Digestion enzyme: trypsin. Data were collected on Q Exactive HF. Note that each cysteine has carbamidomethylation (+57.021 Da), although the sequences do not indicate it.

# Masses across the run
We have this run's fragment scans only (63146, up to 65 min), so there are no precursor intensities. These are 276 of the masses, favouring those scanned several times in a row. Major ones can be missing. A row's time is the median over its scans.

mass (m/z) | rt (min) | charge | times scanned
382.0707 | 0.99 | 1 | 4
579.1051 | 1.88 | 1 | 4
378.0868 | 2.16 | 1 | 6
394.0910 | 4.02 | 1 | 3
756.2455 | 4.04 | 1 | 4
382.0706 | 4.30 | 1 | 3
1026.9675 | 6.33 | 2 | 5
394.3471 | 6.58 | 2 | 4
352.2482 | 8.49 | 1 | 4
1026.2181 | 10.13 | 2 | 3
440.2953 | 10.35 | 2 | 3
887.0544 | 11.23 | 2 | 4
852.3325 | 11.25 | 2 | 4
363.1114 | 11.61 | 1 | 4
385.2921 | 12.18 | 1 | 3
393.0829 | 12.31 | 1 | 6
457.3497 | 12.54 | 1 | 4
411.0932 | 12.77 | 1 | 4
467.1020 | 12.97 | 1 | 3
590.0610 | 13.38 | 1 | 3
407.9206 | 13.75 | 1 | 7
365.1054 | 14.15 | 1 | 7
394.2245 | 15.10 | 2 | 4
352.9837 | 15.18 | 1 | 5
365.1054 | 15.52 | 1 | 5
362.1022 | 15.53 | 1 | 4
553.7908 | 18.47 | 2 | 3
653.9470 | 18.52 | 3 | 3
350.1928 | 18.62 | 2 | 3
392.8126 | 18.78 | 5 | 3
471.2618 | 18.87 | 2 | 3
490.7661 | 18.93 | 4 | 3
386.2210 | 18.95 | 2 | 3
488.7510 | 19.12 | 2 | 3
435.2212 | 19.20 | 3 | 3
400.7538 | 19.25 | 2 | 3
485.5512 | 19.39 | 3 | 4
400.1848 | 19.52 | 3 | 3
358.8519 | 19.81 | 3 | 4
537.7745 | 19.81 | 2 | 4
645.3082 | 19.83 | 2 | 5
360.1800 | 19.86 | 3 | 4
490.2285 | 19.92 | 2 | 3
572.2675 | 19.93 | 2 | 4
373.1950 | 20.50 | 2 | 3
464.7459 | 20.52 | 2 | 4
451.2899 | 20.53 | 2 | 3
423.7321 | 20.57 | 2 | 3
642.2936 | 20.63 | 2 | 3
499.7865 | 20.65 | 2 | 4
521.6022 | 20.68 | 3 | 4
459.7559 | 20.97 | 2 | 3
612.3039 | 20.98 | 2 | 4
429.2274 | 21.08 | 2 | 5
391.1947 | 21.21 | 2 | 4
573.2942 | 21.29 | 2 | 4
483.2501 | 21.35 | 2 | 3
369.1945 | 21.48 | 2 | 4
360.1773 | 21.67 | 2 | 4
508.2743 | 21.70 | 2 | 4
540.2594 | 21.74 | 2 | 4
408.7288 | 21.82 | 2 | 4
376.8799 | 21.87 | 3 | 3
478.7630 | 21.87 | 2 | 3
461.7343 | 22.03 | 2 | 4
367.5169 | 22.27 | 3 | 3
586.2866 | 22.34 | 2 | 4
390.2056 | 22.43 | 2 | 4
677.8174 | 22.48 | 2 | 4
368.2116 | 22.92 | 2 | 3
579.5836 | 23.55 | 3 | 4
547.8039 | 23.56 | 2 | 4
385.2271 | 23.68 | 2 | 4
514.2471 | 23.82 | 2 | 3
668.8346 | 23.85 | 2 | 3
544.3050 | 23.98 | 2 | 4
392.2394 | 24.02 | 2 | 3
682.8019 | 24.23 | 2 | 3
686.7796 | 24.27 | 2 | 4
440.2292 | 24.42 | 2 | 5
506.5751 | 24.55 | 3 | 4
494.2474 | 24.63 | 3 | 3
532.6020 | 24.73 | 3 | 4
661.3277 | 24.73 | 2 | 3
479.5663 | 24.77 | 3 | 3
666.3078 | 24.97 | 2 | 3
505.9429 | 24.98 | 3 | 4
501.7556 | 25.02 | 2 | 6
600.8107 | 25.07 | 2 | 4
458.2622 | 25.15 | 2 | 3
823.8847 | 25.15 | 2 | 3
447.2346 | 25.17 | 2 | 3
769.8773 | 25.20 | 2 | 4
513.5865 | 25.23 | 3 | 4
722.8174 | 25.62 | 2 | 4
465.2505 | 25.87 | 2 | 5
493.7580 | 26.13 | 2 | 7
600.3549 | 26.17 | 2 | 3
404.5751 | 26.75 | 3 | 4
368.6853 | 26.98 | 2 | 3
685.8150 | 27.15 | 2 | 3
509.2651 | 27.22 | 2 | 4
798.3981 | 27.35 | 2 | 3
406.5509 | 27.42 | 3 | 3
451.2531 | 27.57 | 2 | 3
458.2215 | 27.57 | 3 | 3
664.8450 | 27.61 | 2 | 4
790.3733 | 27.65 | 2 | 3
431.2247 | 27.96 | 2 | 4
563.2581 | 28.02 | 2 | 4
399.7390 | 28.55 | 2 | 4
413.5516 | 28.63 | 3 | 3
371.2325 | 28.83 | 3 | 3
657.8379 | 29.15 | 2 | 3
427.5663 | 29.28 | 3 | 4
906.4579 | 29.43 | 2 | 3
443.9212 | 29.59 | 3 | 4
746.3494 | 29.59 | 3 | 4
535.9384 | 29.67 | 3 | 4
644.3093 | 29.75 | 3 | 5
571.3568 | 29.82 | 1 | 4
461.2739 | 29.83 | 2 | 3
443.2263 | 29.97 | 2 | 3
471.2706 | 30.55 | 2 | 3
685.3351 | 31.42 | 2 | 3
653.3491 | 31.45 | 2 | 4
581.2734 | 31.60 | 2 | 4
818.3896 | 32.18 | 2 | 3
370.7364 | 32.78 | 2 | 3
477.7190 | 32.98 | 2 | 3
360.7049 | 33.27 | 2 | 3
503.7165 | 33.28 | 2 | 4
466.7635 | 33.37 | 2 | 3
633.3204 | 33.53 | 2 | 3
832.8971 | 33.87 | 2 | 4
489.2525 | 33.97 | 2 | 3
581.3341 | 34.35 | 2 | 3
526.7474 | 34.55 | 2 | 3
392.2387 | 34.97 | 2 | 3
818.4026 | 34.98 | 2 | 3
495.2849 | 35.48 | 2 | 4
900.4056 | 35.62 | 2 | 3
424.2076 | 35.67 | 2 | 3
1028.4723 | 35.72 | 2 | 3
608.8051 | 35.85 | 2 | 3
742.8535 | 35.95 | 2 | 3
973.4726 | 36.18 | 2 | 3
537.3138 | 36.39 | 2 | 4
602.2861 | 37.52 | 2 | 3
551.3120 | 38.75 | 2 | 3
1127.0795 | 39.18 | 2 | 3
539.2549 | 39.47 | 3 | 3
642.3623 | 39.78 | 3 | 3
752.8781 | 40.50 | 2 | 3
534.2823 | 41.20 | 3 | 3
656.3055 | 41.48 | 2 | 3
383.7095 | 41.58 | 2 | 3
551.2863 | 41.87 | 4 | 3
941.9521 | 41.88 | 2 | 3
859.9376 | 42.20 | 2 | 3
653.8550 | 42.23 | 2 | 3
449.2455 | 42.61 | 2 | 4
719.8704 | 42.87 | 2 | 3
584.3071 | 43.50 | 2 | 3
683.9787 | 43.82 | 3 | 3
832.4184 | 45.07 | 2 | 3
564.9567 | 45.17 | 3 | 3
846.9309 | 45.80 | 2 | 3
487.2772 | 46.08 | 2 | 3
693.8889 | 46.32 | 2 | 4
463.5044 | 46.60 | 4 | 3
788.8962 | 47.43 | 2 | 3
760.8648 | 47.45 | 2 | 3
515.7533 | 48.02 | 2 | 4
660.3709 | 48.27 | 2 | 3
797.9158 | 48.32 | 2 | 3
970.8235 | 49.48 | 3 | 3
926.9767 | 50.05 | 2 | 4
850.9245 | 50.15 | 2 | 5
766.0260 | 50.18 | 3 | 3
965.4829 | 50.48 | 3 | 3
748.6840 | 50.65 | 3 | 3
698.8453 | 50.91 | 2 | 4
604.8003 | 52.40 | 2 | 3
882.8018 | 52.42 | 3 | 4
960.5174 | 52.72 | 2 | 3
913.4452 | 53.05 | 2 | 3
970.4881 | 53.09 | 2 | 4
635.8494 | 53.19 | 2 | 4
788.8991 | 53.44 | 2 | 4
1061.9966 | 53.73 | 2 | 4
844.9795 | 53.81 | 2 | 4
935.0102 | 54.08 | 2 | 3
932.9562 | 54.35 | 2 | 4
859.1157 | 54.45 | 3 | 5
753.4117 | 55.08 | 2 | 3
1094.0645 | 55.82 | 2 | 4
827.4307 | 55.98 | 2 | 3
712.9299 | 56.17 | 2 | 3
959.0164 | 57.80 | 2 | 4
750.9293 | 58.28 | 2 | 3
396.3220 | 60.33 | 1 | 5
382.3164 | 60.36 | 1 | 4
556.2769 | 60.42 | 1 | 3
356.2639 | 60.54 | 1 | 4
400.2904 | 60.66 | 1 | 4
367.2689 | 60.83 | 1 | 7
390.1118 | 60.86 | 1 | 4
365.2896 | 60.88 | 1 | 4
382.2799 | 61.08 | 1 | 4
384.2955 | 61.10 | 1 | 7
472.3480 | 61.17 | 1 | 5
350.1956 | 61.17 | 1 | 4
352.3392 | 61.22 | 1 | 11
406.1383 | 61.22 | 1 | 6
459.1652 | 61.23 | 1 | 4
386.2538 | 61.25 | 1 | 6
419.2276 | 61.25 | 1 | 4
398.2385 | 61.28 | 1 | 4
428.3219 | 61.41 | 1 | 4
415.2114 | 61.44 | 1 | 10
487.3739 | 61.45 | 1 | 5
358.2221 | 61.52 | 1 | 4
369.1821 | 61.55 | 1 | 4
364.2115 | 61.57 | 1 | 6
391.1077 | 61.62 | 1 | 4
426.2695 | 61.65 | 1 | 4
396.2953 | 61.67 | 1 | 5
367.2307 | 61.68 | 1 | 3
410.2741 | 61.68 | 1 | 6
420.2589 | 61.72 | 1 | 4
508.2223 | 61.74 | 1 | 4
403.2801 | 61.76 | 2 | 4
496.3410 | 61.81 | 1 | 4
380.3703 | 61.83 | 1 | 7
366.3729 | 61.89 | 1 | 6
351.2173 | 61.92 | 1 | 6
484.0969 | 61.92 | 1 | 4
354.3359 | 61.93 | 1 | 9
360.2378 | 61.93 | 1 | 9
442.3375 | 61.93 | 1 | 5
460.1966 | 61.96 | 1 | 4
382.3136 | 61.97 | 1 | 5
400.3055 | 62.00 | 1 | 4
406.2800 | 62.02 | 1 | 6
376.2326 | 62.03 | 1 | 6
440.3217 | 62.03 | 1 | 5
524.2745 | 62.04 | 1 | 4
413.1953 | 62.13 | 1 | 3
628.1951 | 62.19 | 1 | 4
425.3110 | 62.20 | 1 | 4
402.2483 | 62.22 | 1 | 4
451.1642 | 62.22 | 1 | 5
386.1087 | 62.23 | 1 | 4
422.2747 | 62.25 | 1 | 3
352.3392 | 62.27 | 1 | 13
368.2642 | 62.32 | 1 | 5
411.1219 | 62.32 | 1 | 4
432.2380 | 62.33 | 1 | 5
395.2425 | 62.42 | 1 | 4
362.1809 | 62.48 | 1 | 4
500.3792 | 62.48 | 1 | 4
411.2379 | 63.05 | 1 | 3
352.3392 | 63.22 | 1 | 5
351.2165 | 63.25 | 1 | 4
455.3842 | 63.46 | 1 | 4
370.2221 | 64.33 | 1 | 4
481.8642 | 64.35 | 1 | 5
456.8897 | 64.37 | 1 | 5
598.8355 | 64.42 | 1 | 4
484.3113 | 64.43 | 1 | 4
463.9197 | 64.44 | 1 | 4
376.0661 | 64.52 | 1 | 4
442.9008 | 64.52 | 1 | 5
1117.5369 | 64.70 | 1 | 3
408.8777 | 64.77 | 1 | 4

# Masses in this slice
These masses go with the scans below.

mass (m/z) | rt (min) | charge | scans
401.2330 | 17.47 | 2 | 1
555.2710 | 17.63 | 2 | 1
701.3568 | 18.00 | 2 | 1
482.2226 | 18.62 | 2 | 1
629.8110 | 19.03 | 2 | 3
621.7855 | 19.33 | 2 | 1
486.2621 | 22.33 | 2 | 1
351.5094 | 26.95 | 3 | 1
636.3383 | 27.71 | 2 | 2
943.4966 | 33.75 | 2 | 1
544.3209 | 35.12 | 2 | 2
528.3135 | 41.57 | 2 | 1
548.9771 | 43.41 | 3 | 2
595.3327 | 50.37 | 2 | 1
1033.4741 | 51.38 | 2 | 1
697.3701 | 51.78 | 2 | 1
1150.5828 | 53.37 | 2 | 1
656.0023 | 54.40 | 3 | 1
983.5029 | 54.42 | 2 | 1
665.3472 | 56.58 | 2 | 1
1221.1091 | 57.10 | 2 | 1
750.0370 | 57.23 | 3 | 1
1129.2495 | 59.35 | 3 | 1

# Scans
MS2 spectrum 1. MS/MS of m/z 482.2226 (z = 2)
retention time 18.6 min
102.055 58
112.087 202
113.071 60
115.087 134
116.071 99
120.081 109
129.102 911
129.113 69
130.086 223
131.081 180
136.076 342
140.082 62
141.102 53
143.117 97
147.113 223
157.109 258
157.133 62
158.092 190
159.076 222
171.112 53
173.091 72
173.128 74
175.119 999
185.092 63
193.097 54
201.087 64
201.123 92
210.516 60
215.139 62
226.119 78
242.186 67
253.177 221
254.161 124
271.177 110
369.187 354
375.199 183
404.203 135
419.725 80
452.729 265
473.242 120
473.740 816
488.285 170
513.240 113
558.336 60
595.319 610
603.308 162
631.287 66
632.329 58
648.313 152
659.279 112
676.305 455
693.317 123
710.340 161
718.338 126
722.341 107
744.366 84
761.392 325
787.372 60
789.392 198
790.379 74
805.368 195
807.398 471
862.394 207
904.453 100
Call: TGSDDIAER [weak, 50%]; else TGSDEVAER [weak, 50%]
Fragment annotation (first sequence): {"y1": 175.119, "y3": 375.199, "y4": 488.285, "y5": 603.308, "y6": 718.338, "y7": 805.368, "y8": 862.394, "b2": 159.076, "y1-H2O": 157.109, "y1-NH3": 158.092, "a2": 131.081, "immonium E": 102.055, "immonium R-NH3": 112.087, "immonium R": 129.113}

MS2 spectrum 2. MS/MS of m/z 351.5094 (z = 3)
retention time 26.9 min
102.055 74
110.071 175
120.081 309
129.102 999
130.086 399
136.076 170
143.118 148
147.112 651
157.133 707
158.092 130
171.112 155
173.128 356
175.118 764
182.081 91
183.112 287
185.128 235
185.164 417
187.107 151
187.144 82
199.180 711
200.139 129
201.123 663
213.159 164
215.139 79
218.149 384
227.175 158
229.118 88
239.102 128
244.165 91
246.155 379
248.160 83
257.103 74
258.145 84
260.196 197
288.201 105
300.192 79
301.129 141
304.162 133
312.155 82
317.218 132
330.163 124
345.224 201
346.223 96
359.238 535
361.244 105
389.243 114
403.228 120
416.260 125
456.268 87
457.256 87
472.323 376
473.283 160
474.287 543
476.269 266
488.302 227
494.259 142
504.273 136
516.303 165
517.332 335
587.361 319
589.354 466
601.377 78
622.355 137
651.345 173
Call: TYHFTVQ[+0.9840]R [strong, 85%]
Fragment annotation: {"y1": 175.118, "y2": 304.162, "y3": 403.228, "y4": 504.273, "y5": 651.345, "y1-NH3": 158.092, "immonium H": 110.071, "immonium F": 120.081, "immonium Y": 136.076}

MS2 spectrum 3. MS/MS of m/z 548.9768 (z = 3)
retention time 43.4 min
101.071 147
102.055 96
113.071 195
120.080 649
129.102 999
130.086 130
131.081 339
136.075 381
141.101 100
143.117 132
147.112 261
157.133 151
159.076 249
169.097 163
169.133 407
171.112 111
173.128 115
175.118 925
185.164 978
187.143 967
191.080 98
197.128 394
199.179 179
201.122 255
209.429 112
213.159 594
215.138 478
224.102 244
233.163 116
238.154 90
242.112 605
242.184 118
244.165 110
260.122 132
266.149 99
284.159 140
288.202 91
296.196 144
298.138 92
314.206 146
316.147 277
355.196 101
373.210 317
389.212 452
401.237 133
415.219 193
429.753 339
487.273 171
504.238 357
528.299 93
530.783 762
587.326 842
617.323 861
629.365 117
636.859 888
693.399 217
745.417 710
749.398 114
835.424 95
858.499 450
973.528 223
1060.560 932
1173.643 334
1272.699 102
Call: LTYTPGQWIVLAGPK picked at isotope +1 [moderate, 70%]
Fragment annotation: {"y1": 147.112, "y2": 244.165, "b2": 215.138, "b11": 1272.699, "y1-H2O": 129.102, "y1-NH3": 130.086, "y3-NH3": 284.159, "y4-NH3": 355.196, "b2-H2O": 197.128, "a2": 187.143, "immonium Q": 101.071, "immonium Y": 136.075}

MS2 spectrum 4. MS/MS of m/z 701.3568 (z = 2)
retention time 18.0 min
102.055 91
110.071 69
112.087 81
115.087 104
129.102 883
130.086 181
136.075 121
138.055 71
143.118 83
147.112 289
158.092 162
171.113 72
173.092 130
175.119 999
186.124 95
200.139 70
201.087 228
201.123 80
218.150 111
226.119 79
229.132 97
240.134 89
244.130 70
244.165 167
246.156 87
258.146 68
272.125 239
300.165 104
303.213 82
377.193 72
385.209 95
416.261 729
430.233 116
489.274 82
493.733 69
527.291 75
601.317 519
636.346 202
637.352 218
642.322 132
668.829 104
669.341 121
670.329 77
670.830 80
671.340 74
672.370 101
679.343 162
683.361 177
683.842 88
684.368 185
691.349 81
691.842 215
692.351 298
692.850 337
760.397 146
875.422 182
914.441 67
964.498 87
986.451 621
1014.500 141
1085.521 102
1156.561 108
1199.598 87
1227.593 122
Call: IVDGAGEQSEVAAR [very weak, 25%]; else RDLETDAGGQLAR [very weak, 20%]
Fragment annotation (first sequence): {"y1": 175.119, "y2": 246.156, "y4": 416.261, "y7": 760.397, "b4": 385.209, "b10": 986.451, "b11": 1085.521, "b12": 1156.561, "b13": 1227.593, "y1-NH3": 158.092, "y2-NH3": 229.132, "y3-NH3": 300.165, "y5-H2O": 527.291, "a13": 1199.598, "precursor-H2O²⁺": 692.351, "precursor-NH3²⁺": 692.850, "int VDG": 272.125, "immonium E": 102.055, "immonium R-NH3": 112.087}

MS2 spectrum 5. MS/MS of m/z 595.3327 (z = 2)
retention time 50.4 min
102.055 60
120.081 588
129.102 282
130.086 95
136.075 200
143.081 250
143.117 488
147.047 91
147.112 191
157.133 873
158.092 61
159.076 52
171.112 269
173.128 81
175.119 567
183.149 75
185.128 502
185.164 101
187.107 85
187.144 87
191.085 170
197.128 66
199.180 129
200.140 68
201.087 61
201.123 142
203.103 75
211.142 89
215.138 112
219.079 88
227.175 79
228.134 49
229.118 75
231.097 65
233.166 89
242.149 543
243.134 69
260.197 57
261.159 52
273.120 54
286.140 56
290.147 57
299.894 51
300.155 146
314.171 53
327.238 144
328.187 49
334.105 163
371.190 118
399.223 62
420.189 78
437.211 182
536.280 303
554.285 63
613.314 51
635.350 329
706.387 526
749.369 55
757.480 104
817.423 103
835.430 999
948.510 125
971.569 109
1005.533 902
Call: SMDVAVLDVIK [strong, 90%]
Fragment annotation: {"y1": 147.112, "y2": 260.197, "y7": 757.480, "y9": 971.569, "b2": 219.079, "b3": 334.105, "y1-H2O": 129.102, "y1-NH3": 130.086, "a2": 191.085}

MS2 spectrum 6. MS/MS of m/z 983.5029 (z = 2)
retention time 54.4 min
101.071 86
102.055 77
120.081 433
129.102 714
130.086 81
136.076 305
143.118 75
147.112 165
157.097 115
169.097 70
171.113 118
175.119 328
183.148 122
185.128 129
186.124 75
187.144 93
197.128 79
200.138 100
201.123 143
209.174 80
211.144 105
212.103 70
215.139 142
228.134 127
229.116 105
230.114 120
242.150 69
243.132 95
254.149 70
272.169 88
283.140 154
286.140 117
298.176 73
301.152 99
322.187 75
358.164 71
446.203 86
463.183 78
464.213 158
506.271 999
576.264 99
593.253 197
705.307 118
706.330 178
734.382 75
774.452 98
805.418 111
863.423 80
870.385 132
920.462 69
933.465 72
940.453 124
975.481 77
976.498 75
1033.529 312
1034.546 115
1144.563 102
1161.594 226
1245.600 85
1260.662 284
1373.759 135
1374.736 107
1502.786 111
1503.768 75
Call: N[+0.9840]GKYEIVQGLEIDPFSR [very strong, 98%]
Fragment annotation: {"y1": 175.119, "y4": 506.271, "y6": 734.382, "y7": 863.423, "y8": 976.498, "y9": 1033.529, "y10": 1161.594, "y11": 1260.662, "y12": 1373.759, "y13": 1502.786, "b3": 301.152, "b4": 464.213, "b5": 593.253, "b6": 706.330, "b7": 805.418, "b8": 933.465, "y10-NH3": 1144.563, "b3-H2O": 283.140, "b4-H2O": 446.203, "int GL-CO": 143.118, "int GL": 171.113, "int GK": 186.124, "int VQ-CO": 200.138, "int ID-CO": 201.123, "int EI-CO": 215.139, "int VQ": 228.134, "int ID": 229.116, "int EI": 243.132, "immonium Q": 101.071, "immonium E": 102.055, "immonium F": 120.081, "immonium Y": 136.076}

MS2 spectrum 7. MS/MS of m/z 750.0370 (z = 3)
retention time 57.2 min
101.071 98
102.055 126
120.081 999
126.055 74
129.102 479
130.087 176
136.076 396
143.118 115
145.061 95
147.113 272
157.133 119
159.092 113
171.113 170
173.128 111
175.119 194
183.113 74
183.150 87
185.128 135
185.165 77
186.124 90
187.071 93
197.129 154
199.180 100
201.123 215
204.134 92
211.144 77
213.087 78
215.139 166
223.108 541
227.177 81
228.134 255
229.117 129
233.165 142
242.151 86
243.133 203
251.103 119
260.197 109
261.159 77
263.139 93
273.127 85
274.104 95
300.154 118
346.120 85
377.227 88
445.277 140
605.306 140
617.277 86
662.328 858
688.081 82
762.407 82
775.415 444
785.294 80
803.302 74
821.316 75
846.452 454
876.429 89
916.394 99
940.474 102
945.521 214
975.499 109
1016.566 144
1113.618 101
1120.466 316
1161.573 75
Call: SGETEDVTIADLAVALGCGQIK picked at isotope +1 [strong, 90%]
Fragment annotation: {"y1": 147.113, "y2": 260.197, "y4": 445.277, "y5": 605.306, "y6": 662.328, "y7": 775.415, "y8": 846.452, "y9": 945.521, "y10": 1016.566, "b2": 145.061, "b3": 274.104, "y1-H2O": 129.102, "y1-NH3": 130.087, "int AVA": 242.151, "int IAD": 300.154, "int CGQ": 346.120, "immonium Q": 101.071, "immonium E": 102.055}

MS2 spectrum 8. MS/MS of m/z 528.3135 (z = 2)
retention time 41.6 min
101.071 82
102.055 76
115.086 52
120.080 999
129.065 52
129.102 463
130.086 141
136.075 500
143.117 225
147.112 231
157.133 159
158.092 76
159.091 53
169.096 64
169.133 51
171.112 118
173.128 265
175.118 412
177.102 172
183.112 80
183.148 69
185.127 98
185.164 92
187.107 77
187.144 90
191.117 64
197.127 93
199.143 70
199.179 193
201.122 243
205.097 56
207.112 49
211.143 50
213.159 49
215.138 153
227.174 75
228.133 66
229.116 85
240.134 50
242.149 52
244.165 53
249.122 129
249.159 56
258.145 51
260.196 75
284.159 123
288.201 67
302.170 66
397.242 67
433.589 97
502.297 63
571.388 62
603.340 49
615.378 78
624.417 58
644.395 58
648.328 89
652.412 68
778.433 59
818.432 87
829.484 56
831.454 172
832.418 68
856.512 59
Call: QGADIIAVIR [moderate, 65%]; else VSAEPTPLLK picked at isotope +1 [very weak, 15%]
Fragment annotation (first sequence): {"y1": 175.118, "y2": 288.201, "y5": 571.388, "a1": 101.071, "a2": 158.092}

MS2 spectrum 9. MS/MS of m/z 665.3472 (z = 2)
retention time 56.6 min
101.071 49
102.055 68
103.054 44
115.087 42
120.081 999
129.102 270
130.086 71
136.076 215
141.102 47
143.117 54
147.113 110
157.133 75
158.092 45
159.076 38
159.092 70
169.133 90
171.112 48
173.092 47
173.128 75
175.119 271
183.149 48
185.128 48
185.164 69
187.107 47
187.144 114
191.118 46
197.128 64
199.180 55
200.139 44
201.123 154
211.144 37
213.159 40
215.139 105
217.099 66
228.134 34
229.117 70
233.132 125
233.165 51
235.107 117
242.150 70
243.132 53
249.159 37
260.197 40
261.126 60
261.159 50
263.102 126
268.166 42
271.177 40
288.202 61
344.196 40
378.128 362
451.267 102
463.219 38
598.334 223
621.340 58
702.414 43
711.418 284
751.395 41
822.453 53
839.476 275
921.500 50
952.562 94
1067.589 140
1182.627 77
Call: FDDLQLFYLR [very strong, 99%]
Fragment annotation: {"y1": 175.119, "y2": 288.202, "y3": 451.267, "y4": 598.334, "y5": 711.418, "y6": 839.476, "y7": 952.562, "y8": 1067.589, "b2": 263.102, "b3": 378.128, "y1-NH3": 158.092, "y2-NH3": 271.177, "y6-NH3": 822.453, "a2": 235.107, "int DL-CO": 201.123, "int DL": 229.117, "int LF-CO": 233.165, "int LQ": 242.150, "int LF": 261.159, "immonium Q": 101.071, "immonium F": 120.081, "immonium Y": 136.076}

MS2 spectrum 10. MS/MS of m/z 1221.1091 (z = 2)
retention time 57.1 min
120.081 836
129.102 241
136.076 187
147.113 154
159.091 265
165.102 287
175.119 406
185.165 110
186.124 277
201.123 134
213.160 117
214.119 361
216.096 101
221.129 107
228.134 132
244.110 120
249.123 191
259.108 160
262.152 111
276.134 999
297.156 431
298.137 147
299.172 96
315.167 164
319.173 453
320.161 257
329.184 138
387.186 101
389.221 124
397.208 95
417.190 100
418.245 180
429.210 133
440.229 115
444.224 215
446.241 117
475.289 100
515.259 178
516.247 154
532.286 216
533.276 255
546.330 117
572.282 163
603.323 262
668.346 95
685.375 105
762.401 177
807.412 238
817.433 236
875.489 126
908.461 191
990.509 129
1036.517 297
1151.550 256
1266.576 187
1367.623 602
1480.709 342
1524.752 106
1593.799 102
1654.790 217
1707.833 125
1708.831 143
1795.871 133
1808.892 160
Call: NVTFALDGVEYEIDLSEANITK [very strong, 99%]
Fragment annotation: {"y1": 147.113, "y4": 475.289, "y5": 546.330, "y7": 762.401, "y8": 875.489, "y9": 990.509, "y13": 1524.752, "y16": 1795.871, "b2": 214.119, "b3": 315.167, "b5": 533.276, "y1-H2O": 129.102, "b3-H2O": 297.156, "b3-NH3": 298.137, "b4-H2O": 444.224, "b5-H2O": 515.259, "b5-NH3": 516.247, "a2": 186.124, "int ANI": 299.172, "int TFA": 320.161, "int NIT": 329.184, "immonium F": 120.081, "immonium Y": 136.076}

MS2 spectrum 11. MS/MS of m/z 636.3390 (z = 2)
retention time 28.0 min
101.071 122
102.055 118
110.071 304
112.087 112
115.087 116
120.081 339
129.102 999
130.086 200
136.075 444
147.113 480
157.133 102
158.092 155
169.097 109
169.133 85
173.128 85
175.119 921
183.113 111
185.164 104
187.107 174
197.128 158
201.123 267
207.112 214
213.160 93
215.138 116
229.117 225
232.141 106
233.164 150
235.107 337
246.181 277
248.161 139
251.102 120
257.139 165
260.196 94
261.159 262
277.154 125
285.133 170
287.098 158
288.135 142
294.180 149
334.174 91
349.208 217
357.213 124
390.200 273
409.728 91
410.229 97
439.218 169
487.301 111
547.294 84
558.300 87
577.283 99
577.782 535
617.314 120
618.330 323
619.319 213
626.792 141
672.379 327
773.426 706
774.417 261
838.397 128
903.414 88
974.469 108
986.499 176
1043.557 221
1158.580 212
Call: IDGGGVTGQAGALR [strong, 90%]
Fragment annotation: {"y1": 175.119, "y5": 487.301, "y7": 672.379, "y8": 773.426, "y12": 1043.557, "y13": 1158.580, "b2": 229.117, "y1-NH3": 158.092, "b10-H2O": 838.397, "a2": 201.123, "int DGGG": 287.098, "immonium Q": 101.071, "immonium R-NH3": 112.087}

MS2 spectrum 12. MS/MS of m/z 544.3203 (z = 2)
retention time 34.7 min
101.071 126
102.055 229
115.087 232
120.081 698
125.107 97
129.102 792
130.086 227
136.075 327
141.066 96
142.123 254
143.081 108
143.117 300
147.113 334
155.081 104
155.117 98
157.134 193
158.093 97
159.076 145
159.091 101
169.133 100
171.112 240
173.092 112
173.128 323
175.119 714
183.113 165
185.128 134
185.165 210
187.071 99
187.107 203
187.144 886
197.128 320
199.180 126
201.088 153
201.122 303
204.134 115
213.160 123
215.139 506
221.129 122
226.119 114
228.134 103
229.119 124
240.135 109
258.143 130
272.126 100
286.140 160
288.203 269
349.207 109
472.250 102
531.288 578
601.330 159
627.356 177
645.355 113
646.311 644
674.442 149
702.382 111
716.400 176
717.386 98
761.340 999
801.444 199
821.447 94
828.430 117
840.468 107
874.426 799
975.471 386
Call: AAN[+0.9840]GVVIITTK [moderate, 65%]
Fragment annotation: {"y1": 147.113, "y3": 349.207, "y6": 674.442, "b2": 143.081, "y1-H2O": 129.102, "y1-NH3": 130.086, "a2": 115.087}

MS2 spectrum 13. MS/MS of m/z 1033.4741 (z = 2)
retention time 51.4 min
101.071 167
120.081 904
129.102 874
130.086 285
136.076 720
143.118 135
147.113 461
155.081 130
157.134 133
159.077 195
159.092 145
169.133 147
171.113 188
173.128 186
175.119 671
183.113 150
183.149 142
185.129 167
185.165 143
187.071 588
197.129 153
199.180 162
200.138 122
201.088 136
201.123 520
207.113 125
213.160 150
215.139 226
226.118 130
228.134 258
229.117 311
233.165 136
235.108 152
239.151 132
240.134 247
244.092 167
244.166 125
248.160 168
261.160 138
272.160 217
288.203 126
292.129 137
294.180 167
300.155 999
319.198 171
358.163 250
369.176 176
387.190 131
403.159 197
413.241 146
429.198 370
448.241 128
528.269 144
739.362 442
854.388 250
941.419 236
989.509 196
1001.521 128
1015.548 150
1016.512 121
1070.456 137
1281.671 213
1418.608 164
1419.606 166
Call: DALLSFGYQESN[+0.9840]GSFEATK picked at isotope +1 [strong, 90%]
Fragment annotation: {"y1": 147.113, "y2": 248.160, "y3": 319.198, "y4": 448.241, "y7": 739.362, "y8": 854.388, "y9": 941.419, "y10": 1070.456, "y13": 1418.608, "b2": 187.071, "b3": 300.155, "b4": 413.241, "y1-H2O": 129.102, "y1-NH3": 130.086, "a2": 159.077, "a3": 272.160, "int SFG": 292.129, "immonium Q": 101.071, "immonium F": 120.081, "immonium Y": 136.076, "y13+i": 1419.606}

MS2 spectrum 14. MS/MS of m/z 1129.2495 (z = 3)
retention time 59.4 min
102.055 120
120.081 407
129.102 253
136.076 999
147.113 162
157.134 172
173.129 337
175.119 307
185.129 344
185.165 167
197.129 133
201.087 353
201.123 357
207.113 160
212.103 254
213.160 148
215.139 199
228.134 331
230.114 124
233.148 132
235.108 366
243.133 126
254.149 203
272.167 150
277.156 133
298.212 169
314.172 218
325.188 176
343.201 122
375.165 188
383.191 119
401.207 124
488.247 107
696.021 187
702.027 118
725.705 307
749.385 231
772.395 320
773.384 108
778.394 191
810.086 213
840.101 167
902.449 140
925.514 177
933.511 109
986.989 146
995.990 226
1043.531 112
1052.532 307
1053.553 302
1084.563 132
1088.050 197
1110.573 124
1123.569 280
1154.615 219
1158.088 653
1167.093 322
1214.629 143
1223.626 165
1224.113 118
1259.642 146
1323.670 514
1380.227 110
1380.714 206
Call: ALLAGLRDDQTKEEFDSTLAASIAEIYAASIT picked at isotope +2 [strong, 90%]
Fragment annotation: {"y2": 233.148, "b2": 185.129, "b3": 298.212, "b9": 925.514, "b11": 1154.615, "b18²⁺": 995.990, "b19²⁺": 1052.532, "b20²⁺": 1088.050, "b21²⁺": 1123.569, "b22²⁺": 1167.093, "b23²⁺": 1223.626, "b25²⁺": 1323.670, "y1-H2O": 102.055, "y2-H2O": 215.139, "b18-H2O²⁺": 986.989, "b19-H2O²⁺": 1043.531, "b22-H2O²⁺": 1158.088, "b23-H2O²⁺": 1214.629, "a2": 157.134, "int SI-CO": 173.129, "int AE": 201.087, "int SI": 201.123, "int YA-CO": 207.113, "int QT-H2O": 212.103, "int QT": 230.114, "int YA": 235.108, "int EI": 243.133, "int IY": 277.156, "int IAE": 314.172, "int LAAS": 343.201, "immonium F": 120.081, "immonium Y": 136.076}

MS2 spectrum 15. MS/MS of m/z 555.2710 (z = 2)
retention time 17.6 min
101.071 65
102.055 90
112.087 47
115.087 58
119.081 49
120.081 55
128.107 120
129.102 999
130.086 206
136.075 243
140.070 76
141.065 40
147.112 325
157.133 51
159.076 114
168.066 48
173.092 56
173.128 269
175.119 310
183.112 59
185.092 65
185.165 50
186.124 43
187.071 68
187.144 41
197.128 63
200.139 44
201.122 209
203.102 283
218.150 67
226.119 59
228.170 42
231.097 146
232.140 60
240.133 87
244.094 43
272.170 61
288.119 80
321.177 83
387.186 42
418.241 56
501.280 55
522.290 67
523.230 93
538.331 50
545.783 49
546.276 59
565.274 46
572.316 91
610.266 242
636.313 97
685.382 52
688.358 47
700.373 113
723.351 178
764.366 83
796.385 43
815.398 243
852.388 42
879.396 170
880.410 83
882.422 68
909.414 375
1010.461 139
Call: VTGEISSDSSK [very strong, 99%]
Fragment annotation: {"y1": 147.112, "y3": 321.177, "y5": 523.230, "y6": 610.266, "y7": 723.351, "y8": 852.388, "y9": 909.414, "y10": 1010.461, "b2": 201.122, "b4": 387.186, "y1-H2O": 129.102, "y1-NH3": 130.086, "b2-H2O": 183.112, "b3-H2O": 240.133, "a2": 173.128, "int TGE": 288.119, "immonium E": 102.055}

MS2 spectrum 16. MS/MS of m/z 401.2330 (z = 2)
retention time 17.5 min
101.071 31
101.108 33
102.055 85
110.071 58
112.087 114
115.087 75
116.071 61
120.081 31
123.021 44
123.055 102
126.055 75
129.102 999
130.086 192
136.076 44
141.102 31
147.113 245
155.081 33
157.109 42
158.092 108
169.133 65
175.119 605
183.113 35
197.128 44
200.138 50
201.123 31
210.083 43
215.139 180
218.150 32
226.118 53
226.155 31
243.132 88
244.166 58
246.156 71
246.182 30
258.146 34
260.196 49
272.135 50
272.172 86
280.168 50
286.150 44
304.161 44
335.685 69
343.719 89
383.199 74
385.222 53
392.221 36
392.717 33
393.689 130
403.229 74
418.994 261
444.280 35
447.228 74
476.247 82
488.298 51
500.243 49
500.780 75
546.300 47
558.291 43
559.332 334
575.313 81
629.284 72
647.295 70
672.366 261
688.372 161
Call: LQ[+0.9840]ARNAK [very strong, 99%]
Fragment annotation: {"y1": 147.113, "y2": 218.150, "y4": 488.298, "y5": 559.332, "y5²⁺": 280.168, "y6": 688.372, "b2": 243.132, "y1-H2O": 129.102, "y1-NH3": 130.086, "y2-H2O": 200.138, "y2-NH3": 201.123, "a2": 215.139, "precursor-H2O²⁺": 392.221, "precursor-NH3²⁺": 392.717, "immonium K": 101.108, "immonium R-NH3": 112.087}

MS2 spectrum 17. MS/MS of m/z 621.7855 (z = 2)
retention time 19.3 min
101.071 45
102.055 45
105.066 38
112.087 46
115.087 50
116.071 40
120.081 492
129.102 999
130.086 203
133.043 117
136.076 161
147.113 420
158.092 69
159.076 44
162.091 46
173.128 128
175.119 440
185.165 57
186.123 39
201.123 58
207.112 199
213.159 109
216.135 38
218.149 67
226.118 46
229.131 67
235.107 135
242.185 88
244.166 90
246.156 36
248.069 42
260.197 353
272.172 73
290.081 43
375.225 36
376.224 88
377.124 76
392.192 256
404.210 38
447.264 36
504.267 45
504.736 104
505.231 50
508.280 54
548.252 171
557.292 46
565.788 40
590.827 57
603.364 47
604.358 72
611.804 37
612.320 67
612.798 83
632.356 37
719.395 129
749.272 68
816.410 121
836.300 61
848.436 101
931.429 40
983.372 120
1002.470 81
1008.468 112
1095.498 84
Call: FSCESKEDLK [very strong, 99%]
Fragment annotation: {"y1": 147.113, "y2": 260.197, "y3": 375.225, "y4": 504.267, "y5": 632.356, "y6": 719.395, "y7": 848.436, "y8": 1008.468, "y8²⁺": 504.736, "y9": 1095.498, "y9²⁺": 548.252, "b2": 235.107, "b8": 983.372, "y1-H2O": 129.102, "y1-NH3": 130.086, "y2-H2O": 242.185, "b3-H2O": 377.124, "a2": 207.112, "immonium E": 102.055, "immonium F": 120.081, "immonium C(cam)": 133.043}

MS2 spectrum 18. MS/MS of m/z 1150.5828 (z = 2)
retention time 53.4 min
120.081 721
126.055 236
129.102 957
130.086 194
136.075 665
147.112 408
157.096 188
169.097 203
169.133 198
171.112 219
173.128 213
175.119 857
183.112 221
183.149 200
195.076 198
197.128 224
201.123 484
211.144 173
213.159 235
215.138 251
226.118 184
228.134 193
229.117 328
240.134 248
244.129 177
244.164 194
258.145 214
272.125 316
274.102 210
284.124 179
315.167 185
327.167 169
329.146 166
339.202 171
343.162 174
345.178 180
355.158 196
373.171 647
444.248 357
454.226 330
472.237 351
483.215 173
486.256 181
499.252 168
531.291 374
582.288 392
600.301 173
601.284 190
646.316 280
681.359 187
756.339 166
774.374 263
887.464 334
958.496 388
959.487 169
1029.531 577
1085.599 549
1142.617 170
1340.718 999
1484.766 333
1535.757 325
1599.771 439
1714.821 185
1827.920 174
Call: VTDGVLDDGSPTIAALQDELNR picked at isotope +1 [very strong, 98%]
Fragment annotation: {"y1": 175.119, "y4": 531.291, "y5": 646.316, "y6": 774.374, "y7": 887.464, "y8": 958.496, "y9": 1029.531, "y10": 1142.617, "y12": 1340.718, "y14": 1484.766, "y16": 1714.821, "y17": 1827.920, "b2": 201.123, "b4": 373.171, "b5": 472.237, "b2-H2O": 183.112, "b4-H2O": 355.158, "b5-H2O": 454.226, "a2": 173.128, "a4": 345.178, "a5": 444.248, "int GV-CO": 129.102, "int GV": 157.096, "int TI-H2O": 197.128, "int VL": 213.159, "int TI": 215.138, "int LN": 228.134, "int LD": 229.117, "int DGV": 272.125, "int TDG": 274.102, "int GSPT": 343.162}

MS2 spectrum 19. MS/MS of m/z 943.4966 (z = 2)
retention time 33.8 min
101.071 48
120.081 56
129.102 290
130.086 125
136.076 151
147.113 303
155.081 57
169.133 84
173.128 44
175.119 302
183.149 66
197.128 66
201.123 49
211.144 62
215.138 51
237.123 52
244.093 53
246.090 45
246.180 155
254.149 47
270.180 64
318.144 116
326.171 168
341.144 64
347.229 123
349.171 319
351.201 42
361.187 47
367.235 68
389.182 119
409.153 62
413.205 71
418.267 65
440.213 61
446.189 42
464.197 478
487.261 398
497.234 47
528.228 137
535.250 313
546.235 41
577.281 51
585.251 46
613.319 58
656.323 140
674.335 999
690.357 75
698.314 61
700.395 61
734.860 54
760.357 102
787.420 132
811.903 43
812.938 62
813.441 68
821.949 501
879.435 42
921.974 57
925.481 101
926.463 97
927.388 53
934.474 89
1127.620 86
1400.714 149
Call: AGDPVGPIRFESNQATVK [strong, 90%]
Fragment annotation: {"y1": 147.113, "y2": 246.180, "y3": 347.229, "y4": 418.267, "y15²⁺": 821.949, "b3": 244.093, "b4": 341.144, "b5": 440.213, "b6": 497.234, "b14²⁺": 734.860, "y1-H2O": 129.102, "y1-NH3": 130.086, "y15-H2O²⁺": 812.938, "y15-NH3²⁺": 813.441, "b16-H2O²⁺": 811.903, "a2": 101.071, "int PVG": 254.149, "int PVGP": 351.201, "int VGPI": 367.235, "immonium F": 120.081}

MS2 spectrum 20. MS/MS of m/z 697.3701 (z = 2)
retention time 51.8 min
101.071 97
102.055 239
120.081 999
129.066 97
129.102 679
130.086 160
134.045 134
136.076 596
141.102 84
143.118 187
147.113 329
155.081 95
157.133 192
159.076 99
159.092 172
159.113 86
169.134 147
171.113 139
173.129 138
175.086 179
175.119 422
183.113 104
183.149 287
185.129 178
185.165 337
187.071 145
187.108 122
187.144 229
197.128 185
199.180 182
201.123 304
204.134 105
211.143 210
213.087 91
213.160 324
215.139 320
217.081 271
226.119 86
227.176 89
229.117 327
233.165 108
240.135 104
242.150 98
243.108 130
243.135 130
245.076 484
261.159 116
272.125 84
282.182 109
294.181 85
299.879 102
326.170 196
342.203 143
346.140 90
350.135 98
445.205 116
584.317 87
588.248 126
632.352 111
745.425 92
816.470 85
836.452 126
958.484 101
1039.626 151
Call: ADIDYALAEALTK [weak, 50%]
Fragment annotation: {"y1": 147.113, "y6": 632.352, "y8": 816.470, "b2": 187.071, "y1-H2O": 129.102, "y1-NH3": 130.086, "a2": 159.076, "immonium E": 102.055, "immonium Y": 136.076}

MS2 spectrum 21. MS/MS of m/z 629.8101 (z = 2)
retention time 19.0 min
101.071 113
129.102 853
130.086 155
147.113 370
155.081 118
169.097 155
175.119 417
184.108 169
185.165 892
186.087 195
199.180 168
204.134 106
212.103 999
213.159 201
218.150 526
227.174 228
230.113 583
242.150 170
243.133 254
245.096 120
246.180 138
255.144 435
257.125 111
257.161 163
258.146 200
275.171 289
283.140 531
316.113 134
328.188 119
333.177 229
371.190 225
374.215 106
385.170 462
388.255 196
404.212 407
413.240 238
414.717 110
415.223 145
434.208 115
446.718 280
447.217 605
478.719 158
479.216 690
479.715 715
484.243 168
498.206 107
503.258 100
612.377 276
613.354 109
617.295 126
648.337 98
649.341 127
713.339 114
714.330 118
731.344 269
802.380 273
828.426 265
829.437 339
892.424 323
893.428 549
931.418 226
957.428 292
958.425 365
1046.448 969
Call: LVDEANNEAQR [strong, 90%]
Fragment annotation: {"y1": 175.119, "y3": 374.215, "y4": 503.258, "y5": 617.295, "y6": 731.344, "y7": 802.380, "y8": 931.418, "y9": 1046.448, "b2": 213.159, "b3": 328.188, "y6-H2O": 713.339, "a2": 185.165, "int DEA": 316.113, "immonium Q": 101.071}

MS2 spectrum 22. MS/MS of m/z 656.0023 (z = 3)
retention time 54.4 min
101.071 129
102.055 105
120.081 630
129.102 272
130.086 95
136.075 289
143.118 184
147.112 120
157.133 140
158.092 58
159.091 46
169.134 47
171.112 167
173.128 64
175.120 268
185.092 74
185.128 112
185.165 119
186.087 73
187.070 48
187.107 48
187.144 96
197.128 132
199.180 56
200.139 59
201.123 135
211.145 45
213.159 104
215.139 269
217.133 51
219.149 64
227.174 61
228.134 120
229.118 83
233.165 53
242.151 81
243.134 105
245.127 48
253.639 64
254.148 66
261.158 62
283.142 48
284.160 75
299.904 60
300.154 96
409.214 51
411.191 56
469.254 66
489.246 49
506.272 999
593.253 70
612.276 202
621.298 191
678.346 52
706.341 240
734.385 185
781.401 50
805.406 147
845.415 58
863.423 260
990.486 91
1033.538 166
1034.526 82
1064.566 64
Same neutral mass as scan 6, at another charge and at about the same time. Shared peaks include scan 6's b5, b6, b7, y1, y4, y6, y7 and y9.
Call: N[+0.9840]GKYEIVQGLEIDPFSR [strong, 95%]
Fragment annotation: {"y1": 175.120, "y3": 409.214, "y4": 506.272, "y4²⁺": 253.639, "y5": 621.298, "y6": 734.385, "y7": 863.423, "y9": 1033.538, "b5": 593.253, "b6": 706.341, "b7": 805.406, "b9": 990.486, "y1-NH3": 158.092, "y2-NH3": 245.127, "y4-NH3": 489.246, "y7-H2O": 845.415, "b3-H2O": 283.142, "a6": 678.346, "int GL-CO": 143.118, "int GL": 171.112, "int IV-CO": 185.165, "int QG": 186.087, "int VQ-CO": 200.139, "int ID-CO": 201.123, "int IV": 213.159, "int EI-CO": 215.139, "int VQ": 228.134, "int ID": 229.118, "int EI": 243.134, "int GLE": 300.154, "immonium Q": 101.071, "immonium E": 102.055, "immonium F": 120.081, "immonium Y": 136.075}

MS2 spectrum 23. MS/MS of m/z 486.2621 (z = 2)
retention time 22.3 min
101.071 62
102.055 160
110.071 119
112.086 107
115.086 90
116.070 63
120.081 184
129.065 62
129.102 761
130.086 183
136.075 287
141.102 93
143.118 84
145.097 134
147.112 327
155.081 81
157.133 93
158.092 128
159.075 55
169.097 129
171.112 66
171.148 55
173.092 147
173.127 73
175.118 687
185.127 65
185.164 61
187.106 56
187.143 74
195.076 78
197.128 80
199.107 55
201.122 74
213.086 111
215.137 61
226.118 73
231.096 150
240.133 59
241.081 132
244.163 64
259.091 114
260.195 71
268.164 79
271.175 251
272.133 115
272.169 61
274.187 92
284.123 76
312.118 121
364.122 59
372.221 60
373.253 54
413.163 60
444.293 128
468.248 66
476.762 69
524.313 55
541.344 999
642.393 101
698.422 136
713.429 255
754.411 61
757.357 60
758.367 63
Call: EEATPAVVR [very strong, 99%]
Fragment annotation: {"y1": 175.118, "y2": 274.187, "y3": 373.253, "y4": 444.293, "y5": 541.344, "y5²⁺": 271.175, "y6": 642.393, "y7": 713.429, "b2": 259.091, "y1-NH3": 158.092, "y5-NH3": 524.313, "b2-H2O": 241.081, "b3-H2O": 312.118, "b4-H2O": 413.163, "a1": 102.055, "a2": 231.096, "int PA-CO": 141.102, "int AV-CO": 143.118, "int AT-CO": 145.097, "int AT-H2O": 155.081, "int PA": 169.097, "int AV": 171.112, "int AT": 173.092, "int TP": 199.107, "int PAV": 268.164, "immonium R-NH3": 112.086}

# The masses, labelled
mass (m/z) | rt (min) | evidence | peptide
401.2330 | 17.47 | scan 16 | LQ[+0.9840]ARNAK
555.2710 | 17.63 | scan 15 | VTGEISSDSSK
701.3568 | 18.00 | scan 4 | IVDGAGEQSEVAAR (only a guess)
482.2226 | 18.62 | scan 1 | TGSDDIAER (only a guess)
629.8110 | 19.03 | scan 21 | LVDEANNEAQR
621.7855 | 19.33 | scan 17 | FSCESKEDLK
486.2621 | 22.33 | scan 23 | EEATPAVVR
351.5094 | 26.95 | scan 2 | TYHFTVQ[+0.9840]R
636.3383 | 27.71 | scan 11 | IDGGGVTGQAGALR
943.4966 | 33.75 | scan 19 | AGDPVGPIRFESNQATVK
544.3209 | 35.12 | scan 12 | AAN[+0.9840]GVVIITTK (uncertain)
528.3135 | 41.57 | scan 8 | QGADIIAVIR (uncertain)
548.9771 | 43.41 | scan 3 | LTYTPGQWIVLAGPK picked at isotope +1 (uncertain)
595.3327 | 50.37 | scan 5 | SMDVAVLDVIK
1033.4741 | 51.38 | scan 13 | DALLSFGYQESN[+0.9840]GSFEATK picked at isotope +1
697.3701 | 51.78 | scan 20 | ADIDYALAEALTK (only a guess)
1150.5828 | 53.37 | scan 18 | VTDGVLDDGSPTIAALQDELNR picked at isotope +1
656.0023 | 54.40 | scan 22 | N[+0.9840]GKYEIVQGLEIDPFSR
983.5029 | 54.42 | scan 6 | N[+0.9840]GKYEIVQGLEIDPFSR
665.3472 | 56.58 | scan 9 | FDDLQLFYLR
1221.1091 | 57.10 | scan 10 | NVTFALDGVEYEIDLSEANITK
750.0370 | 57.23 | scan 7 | SGETEDVTIADLAVALGCGQIK picked at isotope +1
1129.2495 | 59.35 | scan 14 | ALLAGLRDDQTKEEFDSTLAASIAEIYAASIT picked at isotope +2